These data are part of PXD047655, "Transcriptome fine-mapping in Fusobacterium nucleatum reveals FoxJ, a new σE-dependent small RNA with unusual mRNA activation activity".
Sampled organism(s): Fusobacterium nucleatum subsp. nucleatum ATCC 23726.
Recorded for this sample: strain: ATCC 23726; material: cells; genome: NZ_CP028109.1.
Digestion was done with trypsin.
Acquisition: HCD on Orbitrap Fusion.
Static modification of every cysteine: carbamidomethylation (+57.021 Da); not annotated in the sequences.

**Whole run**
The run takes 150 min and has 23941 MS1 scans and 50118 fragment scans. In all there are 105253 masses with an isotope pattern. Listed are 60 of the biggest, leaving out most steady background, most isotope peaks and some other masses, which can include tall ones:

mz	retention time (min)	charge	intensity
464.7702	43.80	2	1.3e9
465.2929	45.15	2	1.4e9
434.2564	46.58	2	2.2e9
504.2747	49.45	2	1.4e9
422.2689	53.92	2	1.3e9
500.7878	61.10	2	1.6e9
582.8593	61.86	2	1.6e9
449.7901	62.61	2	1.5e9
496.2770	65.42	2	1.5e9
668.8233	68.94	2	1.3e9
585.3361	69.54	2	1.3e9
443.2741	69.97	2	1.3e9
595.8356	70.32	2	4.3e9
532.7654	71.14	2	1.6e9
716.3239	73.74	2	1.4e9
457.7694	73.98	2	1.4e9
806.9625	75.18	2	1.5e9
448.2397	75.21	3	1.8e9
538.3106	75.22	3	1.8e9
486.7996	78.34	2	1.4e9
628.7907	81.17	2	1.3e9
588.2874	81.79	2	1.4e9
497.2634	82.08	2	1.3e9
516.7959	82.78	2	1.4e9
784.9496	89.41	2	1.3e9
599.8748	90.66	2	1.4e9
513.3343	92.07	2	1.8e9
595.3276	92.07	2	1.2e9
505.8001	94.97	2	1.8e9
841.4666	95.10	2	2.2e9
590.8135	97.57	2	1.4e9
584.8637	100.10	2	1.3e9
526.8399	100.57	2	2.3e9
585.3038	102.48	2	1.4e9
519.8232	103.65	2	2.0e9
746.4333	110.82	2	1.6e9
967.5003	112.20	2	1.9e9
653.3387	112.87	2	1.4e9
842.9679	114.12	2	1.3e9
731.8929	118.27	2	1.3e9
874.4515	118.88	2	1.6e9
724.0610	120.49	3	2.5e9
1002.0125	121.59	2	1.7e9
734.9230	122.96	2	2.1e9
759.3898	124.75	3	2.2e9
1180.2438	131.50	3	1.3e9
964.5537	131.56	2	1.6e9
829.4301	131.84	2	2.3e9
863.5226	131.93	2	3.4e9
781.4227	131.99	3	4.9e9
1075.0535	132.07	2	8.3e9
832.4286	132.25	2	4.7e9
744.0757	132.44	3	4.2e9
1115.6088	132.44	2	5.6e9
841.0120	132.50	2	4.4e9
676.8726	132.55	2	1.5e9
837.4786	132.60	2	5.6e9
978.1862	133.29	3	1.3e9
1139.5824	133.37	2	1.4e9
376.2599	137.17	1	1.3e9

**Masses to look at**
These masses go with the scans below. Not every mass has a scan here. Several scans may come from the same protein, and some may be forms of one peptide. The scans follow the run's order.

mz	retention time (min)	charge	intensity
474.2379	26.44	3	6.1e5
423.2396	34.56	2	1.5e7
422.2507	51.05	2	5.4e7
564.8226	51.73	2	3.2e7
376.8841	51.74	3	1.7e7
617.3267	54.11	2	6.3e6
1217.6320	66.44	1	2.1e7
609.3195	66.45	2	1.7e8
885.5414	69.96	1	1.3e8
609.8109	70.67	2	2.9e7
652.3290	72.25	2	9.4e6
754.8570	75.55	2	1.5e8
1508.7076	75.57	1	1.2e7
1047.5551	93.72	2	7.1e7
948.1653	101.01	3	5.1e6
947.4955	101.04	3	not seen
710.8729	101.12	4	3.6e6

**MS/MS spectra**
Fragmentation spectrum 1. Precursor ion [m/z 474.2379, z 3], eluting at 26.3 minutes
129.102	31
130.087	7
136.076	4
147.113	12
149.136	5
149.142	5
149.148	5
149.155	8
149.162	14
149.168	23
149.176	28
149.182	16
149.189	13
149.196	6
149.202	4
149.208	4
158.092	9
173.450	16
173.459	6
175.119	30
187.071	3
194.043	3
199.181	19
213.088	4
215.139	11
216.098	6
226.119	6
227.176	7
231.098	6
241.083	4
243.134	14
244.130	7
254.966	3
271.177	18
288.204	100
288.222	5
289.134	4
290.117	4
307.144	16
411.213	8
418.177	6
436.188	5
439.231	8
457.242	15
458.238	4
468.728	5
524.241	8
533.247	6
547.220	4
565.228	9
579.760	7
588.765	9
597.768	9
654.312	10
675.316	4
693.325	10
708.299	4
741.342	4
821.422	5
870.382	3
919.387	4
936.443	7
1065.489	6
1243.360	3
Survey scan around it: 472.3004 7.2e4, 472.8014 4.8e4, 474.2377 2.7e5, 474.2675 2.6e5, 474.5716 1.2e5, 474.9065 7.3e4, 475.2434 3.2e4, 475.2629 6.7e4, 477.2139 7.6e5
Possible sequences:
#1 ILEEN[+0.9840]KKEECK: 0.99
From: Putative UDP-3-O-[3-hydroxymyristoyl] glucosamine N-acyltransferase (lpxD2, D5RFG9)
Ion assignments: 129.102 -> y1-H2O | 130.087 -> y1-NH3 | 147.113 -> y1 | 199.181 -> a2 | 227.176 -> b2 | 289.134 -> y2-H2O | 290.117 -> y2-NH3 | 307.144 -> y2 | 411.213 -> y6(2+) | 418.177 -> y3-H2O | 436.188 -> y3 | 468.728 -> y7(2+) | 524.241 -> y8-H2O(2+) | 533.247 -> y8(2+) | 547.220 -> y4-H2O | 565.228 -> y4 | 588.765 -> y9-H2O(2+) | 597.768 -> y9(2+) | 654.312 -> y10(2+) | 675.316 -> y5-H2O | 693.325 -> y5 | 821.422 -> y6 | 936.443 -> y7 | 1065.489 -> y8

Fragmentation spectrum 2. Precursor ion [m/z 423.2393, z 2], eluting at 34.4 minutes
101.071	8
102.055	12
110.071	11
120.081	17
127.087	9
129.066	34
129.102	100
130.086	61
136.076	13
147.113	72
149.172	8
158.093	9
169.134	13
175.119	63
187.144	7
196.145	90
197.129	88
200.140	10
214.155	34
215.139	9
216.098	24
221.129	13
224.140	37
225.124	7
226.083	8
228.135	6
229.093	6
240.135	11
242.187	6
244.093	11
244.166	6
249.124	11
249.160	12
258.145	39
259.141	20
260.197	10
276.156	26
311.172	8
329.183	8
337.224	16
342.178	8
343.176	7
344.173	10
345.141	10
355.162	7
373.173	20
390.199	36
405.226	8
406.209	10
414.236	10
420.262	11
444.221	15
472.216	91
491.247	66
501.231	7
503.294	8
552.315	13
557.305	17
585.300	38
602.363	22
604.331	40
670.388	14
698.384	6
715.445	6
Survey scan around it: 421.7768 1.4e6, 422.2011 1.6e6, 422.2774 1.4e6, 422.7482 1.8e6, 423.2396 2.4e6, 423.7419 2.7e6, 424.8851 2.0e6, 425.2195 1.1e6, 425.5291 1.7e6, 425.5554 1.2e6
Possible sequences:
#1 QILTNEK: 0.99
From: Putative UDP-3-O-[3-hydroxymyristoyl] glucosamine N-acyltransferase (lpxD2, D5RFG9)
Ion assignments: 101.071 -> a1 | 102.055 -> immonium E | 129.102 -> y1-H2O | 130.086 -> y1-NH3 | 147.113 -> y1 | 214.155 -> a2 | 224.140 -> b2-H2O | 225.124 -> b2-NH3 | 258.145 -> y2-H2O | 276.156 -> y2 | 311.172 -> int. LTN-H2O | 329.183 -> int. LTN | 337.224 -> b3-H2O | 345.141 -> int. TNE | 373.173 -> y3-NH3 | 390.199 -> y3 | 414.236 -> prec-H2O(2+) | 491.247 -> y4 | 552.315 -> b5-H2O | 604.331 -> y5

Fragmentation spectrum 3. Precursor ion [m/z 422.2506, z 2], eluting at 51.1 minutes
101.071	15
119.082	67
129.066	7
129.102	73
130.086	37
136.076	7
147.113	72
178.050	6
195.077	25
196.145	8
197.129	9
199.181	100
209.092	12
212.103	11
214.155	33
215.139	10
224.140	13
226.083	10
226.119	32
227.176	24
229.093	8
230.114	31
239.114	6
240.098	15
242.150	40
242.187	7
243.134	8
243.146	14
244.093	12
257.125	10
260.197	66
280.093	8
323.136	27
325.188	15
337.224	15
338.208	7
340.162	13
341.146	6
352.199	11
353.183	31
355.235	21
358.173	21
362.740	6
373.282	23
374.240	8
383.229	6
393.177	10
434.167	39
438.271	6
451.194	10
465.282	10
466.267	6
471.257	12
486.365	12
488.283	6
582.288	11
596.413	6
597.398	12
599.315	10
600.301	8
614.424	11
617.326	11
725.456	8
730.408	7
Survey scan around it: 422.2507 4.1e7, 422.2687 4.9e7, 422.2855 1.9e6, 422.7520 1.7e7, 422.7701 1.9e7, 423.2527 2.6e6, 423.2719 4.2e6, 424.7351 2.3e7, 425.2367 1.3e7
Possible sequences:
#1 LLENNKI: 0.80
#2 LLEINNK: 0.05
#3 anything else: 0.15
Different peptides fit this precursor.
From: Putative UDP-3-O-[3-hydroxymyristoyl] glucosamine N-acyltransferase (lpxD2, D5RFG9), if the peptide is right
Ion assignments, taking the likeliest candidate: 199.181 -> a2 | 227.176 -> b2 | 242.187 -> y2-H2O | 260.197 -> y2 | 338.208 -> b3-H2O | 374.240 -> y3 | 471.257 -> y4-NH3 | 488.283 -> y4 | 599.315 -> y5-H2O | 600.301 -> y5-NH3 | 617.326 -> y5 | 730.408 -> y6
Likely interfering peptide: TQQIIIK, 2+, precursor 422.27. Ions: 147.113 -> y1 | 230.114 -> b2 | 358.173 -> b3 | 373.282 -> y3 | 486.365 -> y4 | 614.424 -> y5

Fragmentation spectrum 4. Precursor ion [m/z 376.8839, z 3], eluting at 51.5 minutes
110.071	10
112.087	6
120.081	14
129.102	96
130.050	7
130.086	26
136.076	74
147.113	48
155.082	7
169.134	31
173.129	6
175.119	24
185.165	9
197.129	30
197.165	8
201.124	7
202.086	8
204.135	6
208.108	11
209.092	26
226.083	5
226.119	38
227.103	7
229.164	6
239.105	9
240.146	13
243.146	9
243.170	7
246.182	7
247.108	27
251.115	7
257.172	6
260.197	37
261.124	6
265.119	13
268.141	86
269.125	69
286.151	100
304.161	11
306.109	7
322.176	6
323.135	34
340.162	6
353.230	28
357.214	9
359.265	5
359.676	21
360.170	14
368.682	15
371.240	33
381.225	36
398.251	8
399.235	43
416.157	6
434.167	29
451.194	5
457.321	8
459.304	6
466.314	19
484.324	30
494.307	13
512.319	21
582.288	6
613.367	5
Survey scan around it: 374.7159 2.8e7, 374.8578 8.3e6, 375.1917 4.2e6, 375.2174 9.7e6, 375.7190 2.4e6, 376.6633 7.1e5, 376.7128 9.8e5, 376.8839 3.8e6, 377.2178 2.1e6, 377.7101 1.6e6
Possible sequences:
#1 ERLLENNKI: 0.95
From: Putative UDP-3-O-[3-hydroxymyristoyl] glucosamine N-acyltransferase (lpxD2, D5RFG9)
Ion assignments: 112.087 -> immonium R-NH3 | 243.170 -> y2-NH3 | 260.197 -> y2 | 268.141 -> b2-H2O | 269.125 -> b2-NH3 | 286.151 -> b2 | 357.214 -> y3-NH3 | 371.240 -> a3 | 381.225 -> b3-H2O | 399.235 -> b3 | 484.324 -> a4 | 494.307 -> b4-H2O | 512.319 -> b4

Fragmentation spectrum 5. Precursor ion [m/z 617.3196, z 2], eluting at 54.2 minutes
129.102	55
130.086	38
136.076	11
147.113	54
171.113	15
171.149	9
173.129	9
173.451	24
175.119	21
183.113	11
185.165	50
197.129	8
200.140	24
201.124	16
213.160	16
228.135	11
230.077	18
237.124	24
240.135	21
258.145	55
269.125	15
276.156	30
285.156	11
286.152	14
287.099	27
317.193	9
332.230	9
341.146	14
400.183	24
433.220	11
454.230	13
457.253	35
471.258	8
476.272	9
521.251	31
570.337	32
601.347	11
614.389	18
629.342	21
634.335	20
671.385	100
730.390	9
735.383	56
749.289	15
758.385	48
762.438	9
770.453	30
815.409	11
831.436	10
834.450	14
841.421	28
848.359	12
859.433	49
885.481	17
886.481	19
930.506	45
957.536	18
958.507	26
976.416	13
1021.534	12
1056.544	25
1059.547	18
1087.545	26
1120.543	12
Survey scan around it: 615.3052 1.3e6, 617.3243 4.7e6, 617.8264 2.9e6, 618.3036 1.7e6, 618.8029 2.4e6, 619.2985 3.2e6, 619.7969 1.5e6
Possible sequences:
#1 IGNDVTLGM[+15.9949]AAR: 0.90
From: Putative UDP-3-O-[3-hydroxymyristoyl] glucosamine N-acyltransferase (lpxD2, D5RFG9)
Ion assignments: 171.113 -> b2 | 175.119 -> y1 | 285.156 -> b3 | 317.193 -> y3 | 400.183 -> b4 | 457.253 -> y5-CH4SO | 521.251 -> y5 | 570.337 -> y6-CH4SO | 634.335 -> y6 | 671.385 -> y7-CH4SO | 735.383 -> y7 | 770.453 -> y8-CH4SO | 834.450 -> y8 | 885.481 -> y9-CH4SO | 886.481 -> y9-CH4SO 13C | 1056.544 -> y11-CH4SO | 1120.543 -> y11

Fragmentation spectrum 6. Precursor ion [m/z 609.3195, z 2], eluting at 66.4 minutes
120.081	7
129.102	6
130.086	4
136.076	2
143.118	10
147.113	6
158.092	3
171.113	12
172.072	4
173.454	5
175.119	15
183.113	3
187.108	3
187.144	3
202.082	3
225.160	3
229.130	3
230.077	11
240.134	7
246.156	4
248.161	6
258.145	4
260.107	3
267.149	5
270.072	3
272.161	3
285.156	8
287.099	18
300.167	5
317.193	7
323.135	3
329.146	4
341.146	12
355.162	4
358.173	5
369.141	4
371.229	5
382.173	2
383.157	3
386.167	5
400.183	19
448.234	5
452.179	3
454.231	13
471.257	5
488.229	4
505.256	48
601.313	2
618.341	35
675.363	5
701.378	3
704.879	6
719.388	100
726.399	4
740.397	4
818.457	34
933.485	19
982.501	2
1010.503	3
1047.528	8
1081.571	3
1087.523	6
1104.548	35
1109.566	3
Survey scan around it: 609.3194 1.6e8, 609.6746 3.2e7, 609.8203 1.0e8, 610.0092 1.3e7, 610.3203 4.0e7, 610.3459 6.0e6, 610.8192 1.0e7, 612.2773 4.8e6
Against scan 5, the neutral mass is about 16.00 Da lighter. Shared peaks include scan 5's b2, b3, b4, y1 and y3. Shifted by that mass: scan 5's y5 to 505.256, y6 to 618.341, y7 to 719.388, y8 to 818.457, y11 to 1104.548.
Possible sequences:
#1 IGNDVTLGMAAR: 0.99
From: Putative UDP-3-O-[3-hydroxymyristoyl] glucosamine N-acyltransferase (lpxD2, D5RFG9)
Ion assignments: 143.118 -> a2 | 158.092 -> y1-NH3 | 171.113 -> b2 | 172.072 -> int. GN | 175.119 -> y1 | 202.082 -> int. ND-CO | 229.130 -> y2-NH3 | 230.077 -> int. ND | 246.156 -> y2 | 260.107 -> int. GMA | 272.161 -> int. TLG | 285.156 -> b3 | 287.099 -> int. GND | 300.167 -> y3-NH3 | 317.193 -> y3 | 329.146 -> int. NDV | 371.229 -> int. VTLG | 382.173 -> b4-H2O | 383.157 -> b4-NH3 | 386.167 -> int. GNDV | 400.183 -> b4 | 448.234 -> y4 | 488.229 -> y5-NH3 | 505.256 -> y5 | 601.313 -> y6-NH3 | 618.341 -> y6 | 701.378 -> y7-H2O | 719.388 -> y7 | 818.457 -> y8 | 933.485 -> y9 | 1047.528 -> y10 | 1087.523 -> y11-NH3 | 1104.548 -> y11

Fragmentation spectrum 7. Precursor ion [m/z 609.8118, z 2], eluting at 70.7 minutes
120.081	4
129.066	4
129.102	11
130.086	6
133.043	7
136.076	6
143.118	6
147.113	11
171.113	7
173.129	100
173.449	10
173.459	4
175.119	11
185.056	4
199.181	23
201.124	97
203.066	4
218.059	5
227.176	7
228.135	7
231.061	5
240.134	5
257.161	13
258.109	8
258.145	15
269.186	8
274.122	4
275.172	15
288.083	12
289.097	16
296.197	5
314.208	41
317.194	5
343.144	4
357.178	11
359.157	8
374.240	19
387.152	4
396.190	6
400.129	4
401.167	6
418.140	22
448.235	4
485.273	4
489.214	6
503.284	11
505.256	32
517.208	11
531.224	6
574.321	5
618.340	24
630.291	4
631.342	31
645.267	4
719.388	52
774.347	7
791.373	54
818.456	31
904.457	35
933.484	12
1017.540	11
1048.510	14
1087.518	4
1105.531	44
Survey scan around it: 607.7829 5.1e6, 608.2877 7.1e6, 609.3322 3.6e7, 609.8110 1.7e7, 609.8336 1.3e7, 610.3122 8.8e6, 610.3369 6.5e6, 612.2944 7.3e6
Compared with scan 6, this peptide measures about 0.98 Da heavier. Shared peaks include that scan's y1, y3, y4, y5, y6, y7, y8 and y9. Moved by the same mass: scan 6's b4 to 401.167, y10 to 1048.510, y11 to 1105.531.
Possible sequences:
#1 IGN[+0.9840]DVTLGMAAR: 0.99
From: Putative UDP-3-O-[3-hydroxymyristoyl] glucosamine N-acyltransferase (lpxD2, D5RFG9)
Ion assignments: 143.118 -> a2 | 171.113 -> b2 | 175.119 -> y1 | 258.145 -> a3 | 274.122 -> int. MAA | 288.083 -> int. GN[+0.9840]D | 296.197 -> int. VTL-H2O | 314.208 -> int. VTL | 317.194 -> y3 | 387.152 -> int. GN[+0.9840]DV | 401.167 -> b4 | 448.235 -> y4 | 505.256 -> y5 | 618.340 -> y6 | 719.388 -> y7 | 818.456 -> y8 | 933.484 -> y9 | 1048.510 -> y10 | 1087.518 -> y11-H2O | 1105.531 -> y11

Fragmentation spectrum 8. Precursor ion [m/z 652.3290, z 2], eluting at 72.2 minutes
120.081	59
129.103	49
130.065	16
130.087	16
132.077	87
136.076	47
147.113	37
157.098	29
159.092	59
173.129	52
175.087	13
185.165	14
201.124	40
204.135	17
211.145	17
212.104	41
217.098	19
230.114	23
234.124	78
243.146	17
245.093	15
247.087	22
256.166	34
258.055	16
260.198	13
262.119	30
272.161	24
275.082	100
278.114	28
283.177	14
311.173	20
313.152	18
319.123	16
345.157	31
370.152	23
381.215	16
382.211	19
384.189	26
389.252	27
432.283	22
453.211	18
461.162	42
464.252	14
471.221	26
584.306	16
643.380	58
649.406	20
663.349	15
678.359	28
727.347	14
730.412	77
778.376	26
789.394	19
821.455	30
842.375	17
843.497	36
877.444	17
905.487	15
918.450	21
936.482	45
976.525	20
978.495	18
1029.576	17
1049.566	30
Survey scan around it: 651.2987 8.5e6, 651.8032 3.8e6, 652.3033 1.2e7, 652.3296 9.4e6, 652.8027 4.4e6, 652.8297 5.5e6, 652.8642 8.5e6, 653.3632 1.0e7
Possible sequences:
#1 NCWISPNTAIK: 0.99
From: Putative UDP-3-O-[3-hydroxymyristoyl] glucosamine N-acyltransferase (lpxD2, D5RFG9)
Ion assignments: 129.103 -> y1-H2O | 130.087 -> y1-NH3 | 147.113 -> y1 | 159.092 -> immonium W | 247.087 -> a2 | 258.055 -> b2-NH3 | 260.198 -> y2 | 275.082 -> b2 | 313.152 -> int. PNT | 384.189 -> int. PNTA | 432.283 -> y4 | 461.162 -> b3 | 643.380 -> y6 | 730.412 -> y7 | 843.497 -> y8 | 1029.576 -> y9
Likely interfering peptide: VGVLDGDFINKK, 2+, precursor 652.86. Ions: 157.098 -> b2 | 256.166 -> b3 | 389.252 -> y3 | 649.406 -> y5 | 821.455 -> y7 | 936.482 -> y8 | 1049.566 -> y9

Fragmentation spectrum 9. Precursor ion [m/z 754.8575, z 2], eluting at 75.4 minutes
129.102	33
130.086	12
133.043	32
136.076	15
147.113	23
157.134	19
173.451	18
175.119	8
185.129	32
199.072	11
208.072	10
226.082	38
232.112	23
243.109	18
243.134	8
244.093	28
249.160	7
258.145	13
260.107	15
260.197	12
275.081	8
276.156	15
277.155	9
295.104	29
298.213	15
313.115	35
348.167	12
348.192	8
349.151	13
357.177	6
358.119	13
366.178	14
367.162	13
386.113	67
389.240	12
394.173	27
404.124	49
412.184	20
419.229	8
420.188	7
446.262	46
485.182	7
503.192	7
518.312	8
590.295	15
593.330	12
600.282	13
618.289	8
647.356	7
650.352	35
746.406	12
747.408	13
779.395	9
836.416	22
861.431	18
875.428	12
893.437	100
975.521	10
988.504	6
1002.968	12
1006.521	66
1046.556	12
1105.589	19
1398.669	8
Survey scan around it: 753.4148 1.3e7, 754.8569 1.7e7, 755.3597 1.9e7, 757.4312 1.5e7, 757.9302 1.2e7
Possible sequences:
#1 ENCVIGGEGFGIEK: 0.99
From: Putative UDP-3-O-[3-hydroxymyristoyl] glucosamine N-acyltransferase (lpxD2, D5RFG9)
Ion assignments: 129.102 -> y1-H2O | 130.086 -> y1-NH3 | 133.043 -> immonium C(cam) | 147.113 -> y1 | 226.082 -> b2-H2O | 232.112 -> int. CV-CO | 243.134 -> int. IE | 244.093 -> b2 | 258.145 -> y2-H2O | 260.107 -> int. CV | 275.081 -> int. NC | 276.156 -> y2 | 357.177 -> int. IGGE | 386.113 -> b3-H2O | 389.240 -> y3 | 404.124 -> b3 | 446.262 -> y4 | 485.182 -> b4-H2O | 503.192 -> b4 | 593.330 -> y5 | 650.352 -> y6 | 779.395 -> y7 | 836.416 -> y8 | 875.428 -> y9-H2O | 893.437 -> y9 | 988.504 -> y10-H2O | 1006.521 -> y10 | 1105.589 -> y11

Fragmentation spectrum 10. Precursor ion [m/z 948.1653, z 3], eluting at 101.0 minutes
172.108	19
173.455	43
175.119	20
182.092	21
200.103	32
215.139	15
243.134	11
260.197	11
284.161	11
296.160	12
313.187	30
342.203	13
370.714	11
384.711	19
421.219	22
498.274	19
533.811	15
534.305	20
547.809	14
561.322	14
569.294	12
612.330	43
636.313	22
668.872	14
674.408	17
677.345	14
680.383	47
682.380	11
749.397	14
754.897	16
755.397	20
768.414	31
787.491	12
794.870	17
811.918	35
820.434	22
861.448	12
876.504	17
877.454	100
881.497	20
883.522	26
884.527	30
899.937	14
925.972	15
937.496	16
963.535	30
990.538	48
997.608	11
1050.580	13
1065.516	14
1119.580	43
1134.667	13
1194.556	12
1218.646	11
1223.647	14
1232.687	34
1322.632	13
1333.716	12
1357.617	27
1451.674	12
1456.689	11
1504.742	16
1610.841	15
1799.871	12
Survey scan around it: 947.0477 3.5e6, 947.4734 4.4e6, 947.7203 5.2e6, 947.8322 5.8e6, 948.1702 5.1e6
Possible sequences:
#1 TYRIPHIGGVEIGDNVEIGALTTVCR isolated at M+2: 0.99
From: Putative UDP-3-O-[3-hydroxymyristoyl] glucosamine N-acyltransferase (lpxD2, D5RFG9)
Ion assignments: 175.119 -> y1 | 215.139 -> int. LT | 243.134 -> int. EI | 342.203 -> int. VEI | 384.711 -> b6(2+) | 421.219 -> b3 | 498.274 -> b9(2+) | 534.305 -> b4 | 547.809 -> b10(2+) | 612.330 -> b11(2+) | 636.313 -> y5 | 668.872 -> b12(2+) | 749.397 -> y6 | 754.897 -> b14(2+) | 755.397 -> b14(2+) 13C | 768.414 -> b6 | 811.918 -> b15(2+) | 820.434 -> y7 | 861.448 -> b16(2+) | 877.454 -> y8 | 881.497 -> b7 | 925.972 -> b17(2+) | 990.538 -> y9 | 1119.580 -> y10 | 1218.646 -> y11 | 1223.647 -> b11 | 1504.742 -> y14

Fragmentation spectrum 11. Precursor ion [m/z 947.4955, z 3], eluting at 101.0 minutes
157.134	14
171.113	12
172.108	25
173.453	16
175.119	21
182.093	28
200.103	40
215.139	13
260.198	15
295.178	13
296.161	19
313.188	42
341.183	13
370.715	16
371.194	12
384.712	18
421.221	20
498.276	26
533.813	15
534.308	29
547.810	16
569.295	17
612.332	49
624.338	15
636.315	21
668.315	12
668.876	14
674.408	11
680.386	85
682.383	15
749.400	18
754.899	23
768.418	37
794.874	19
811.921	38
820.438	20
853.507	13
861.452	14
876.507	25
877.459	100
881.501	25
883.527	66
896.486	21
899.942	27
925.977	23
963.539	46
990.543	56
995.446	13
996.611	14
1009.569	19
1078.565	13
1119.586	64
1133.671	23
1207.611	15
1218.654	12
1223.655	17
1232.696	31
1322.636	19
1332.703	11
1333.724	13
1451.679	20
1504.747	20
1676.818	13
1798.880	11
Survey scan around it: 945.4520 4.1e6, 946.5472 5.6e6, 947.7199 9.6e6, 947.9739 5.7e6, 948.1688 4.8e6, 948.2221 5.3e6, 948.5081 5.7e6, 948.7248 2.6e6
Possible sequences:
#1 TYRIPHIGGVEIGDNVEIGALTTVCR: 0.99
From: Putative UDP-3-O-[3-hydroxymyristoyl] glucosamine N-acyltransferase (lpxD2, D5RFG9)
Ion assignments: 171.113 -> int. IG | 175.119 -> y1 | 215.139 -> int. LT | 371.194 -> int. EIGA | 384.712 -> b6(2+) | 421.221 -> b3 | 498.276 -> b9(2+) | 534.308 -> b4 | 547.810 -> b10(2+) | 612.332 -> b11(2+) | 636.315 -> y5 | 668.876 -> b12(2+) | 749.400 -> y6 | 754.899 -> b14(2+) | 768.418 -> b6 | 811.921 -> b15(2+) | 820.438 -> y7 | 853.507 -> a7 | 861.452 -> b16(2+) | 877.459 -> y8 | 881.501 -> b7 | 925.977 -> b17(2+) | 990.543 -> y9 | 1119.586 -> y10 | 1218.654 -> y11 | 1223.655 -> b11 | 1332.703 -> y12 | 1504.747 -> y14
Likely interfering peptide: QAIPTIQEIHQSDADLLDPLHEDEDSPVPGLTHR, 4+, precursor 947.47. Ions: 200.103 -> b2 | 313.188 -> b3 | 680.386 -> y6 | 876.507 -> y8 | 963.539 -> y9 | 1078.565 -> y10 | 1207.611 -> y11 | 1322.636 -> y12 | 1451.679 -> y13 | 1798.880 -> y16

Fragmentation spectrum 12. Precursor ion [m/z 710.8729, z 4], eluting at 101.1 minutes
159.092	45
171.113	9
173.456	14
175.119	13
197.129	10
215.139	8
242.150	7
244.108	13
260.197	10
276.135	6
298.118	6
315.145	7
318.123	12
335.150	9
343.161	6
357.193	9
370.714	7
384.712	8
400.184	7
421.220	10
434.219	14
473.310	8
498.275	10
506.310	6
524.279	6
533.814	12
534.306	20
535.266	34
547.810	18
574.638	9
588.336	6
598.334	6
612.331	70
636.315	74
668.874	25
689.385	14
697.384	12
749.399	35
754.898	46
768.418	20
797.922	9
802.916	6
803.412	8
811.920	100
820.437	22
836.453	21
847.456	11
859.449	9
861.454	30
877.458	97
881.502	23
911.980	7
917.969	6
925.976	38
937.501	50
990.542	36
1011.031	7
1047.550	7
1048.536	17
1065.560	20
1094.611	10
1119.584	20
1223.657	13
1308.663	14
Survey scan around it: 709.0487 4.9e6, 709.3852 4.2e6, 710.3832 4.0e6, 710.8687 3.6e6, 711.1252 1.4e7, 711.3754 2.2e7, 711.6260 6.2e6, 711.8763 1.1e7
The same neutral mass as scan 11, in a different charge state and at about the same time. Recurring here: that scan's b17(2+), y1, y5, y6, y7, y8, y9 and y10.
Possible sequences:
#1 TYRIPHIGGVEIGDNVEIGALTTVCR: 0.99
From: Putative UDP-3-O-[3-hydroxymyristoyl] glucosamine N-acyltransferase (lpxD2, D5RFG9)
Ion assignments: 175.119 -> y1 | 197.129 -> int. LT-H2O | 215.139 -> int. LT | 242.150 -> int. IGA | 318.123 -> y2-NH3 | 335.150 -> y2 | 343.161 -> int. NVE | 384.712 -> b6(2+) | 400.184 -> int. IGDN | 421.220 -> b3 | 434.219 -> y3 | 498.275 -> b9(2+) | 506.310 -> a4 | 534.306 -> b4 | 535.266 -> y4 | 547.810 -> b10(2+) | 574.638 -> b16(3+) | 612.331 -> b11(2+) | 636.315 -> y5 | 668.874 -> b12(2+) | 697.384 -> b13(2+) | 749.399 -> y6 | 754.898 -> b14(2+) | 768.418 -> b6 | 802.916 -> b15-H2O(2+) | 803.412 -> y7-NH3 | 811.920 -> b15(2+) | 820.437 -> y7 | 861.454 -> b16(2+) | 877.458 -> y8 | 881.502 -> b7 | 925.976 -> b17(2+) | 990.542 -> y9 | 1011.031 -> b19(2+) | 1094.611 -> b10 | 1119.584 -> y10 | 1223.657 -> b11
Likely interfering peptide: IGWQTFTDNVIK, 2+, precursor 711.38. Ions: 171.113 -> b2 | 260.197 -> y2 | 357.193 -> b3 | 473.310 -> y4 | 588.336 -> y5 | 689.385 -> y6 | 836.453 -> y7 | 937.501 -> y8 | 1065.560 -> y9 | 1308.663 -> y11

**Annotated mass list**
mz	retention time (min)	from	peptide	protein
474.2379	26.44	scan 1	ILEEN[+0.9840]KKEECK	lpxD2
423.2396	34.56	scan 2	QILTNEK	lpxD2
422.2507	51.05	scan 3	LLENNKI (uncertain)	lpxD2, if the peptide is right
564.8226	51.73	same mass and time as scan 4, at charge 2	ERLLENNKI	lpxD2
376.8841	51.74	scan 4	ERLLENNKI	lpxD2
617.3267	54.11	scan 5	IGNDVTLGM[+15.9949]AAR	lpxD2
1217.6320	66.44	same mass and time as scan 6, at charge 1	IGNDVTLGMAAR	lpxD2
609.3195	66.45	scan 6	IGNDVTLGMAAR	lpxD2
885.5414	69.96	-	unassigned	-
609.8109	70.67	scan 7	IGN[+0.9840]DVTLGMAAR	lpxD2
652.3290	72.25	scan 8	NCWISPNTAIK	lpxD2
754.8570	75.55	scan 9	ENCVIGGEGFGIEK	lpxD2
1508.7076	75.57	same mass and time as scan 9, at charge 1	ENCVIGGEGFGIEK	lpxD2
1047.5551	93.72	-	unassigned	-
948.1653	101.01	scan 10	TYRIPHIGGVEIGDNVEIGALTTVCR isolated at M+2	lpxD2
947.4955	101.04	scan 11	TYRIPHIGGVEIGDNVEIGALTTVCR	lpxD2
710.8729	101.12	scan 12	TYRIPHIGGVEIGDNVEIGALTTVCR	lpxD2

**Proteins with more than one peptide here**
- Scans 1, 2, 4, 5, 6, 7, 8, 9, 10, 11 and 12: 7 peptides of Putative UDP-3-O-[3-hydroxymyristoyl] glucosamine N-acyltransferase (lpxD2, D5RFG9). These scans cover residues 93-103, 162-175, 181-206, 253-263, 268-279, 288-294 and 309-317 of its 317 residues. Scan 3 may belong here too.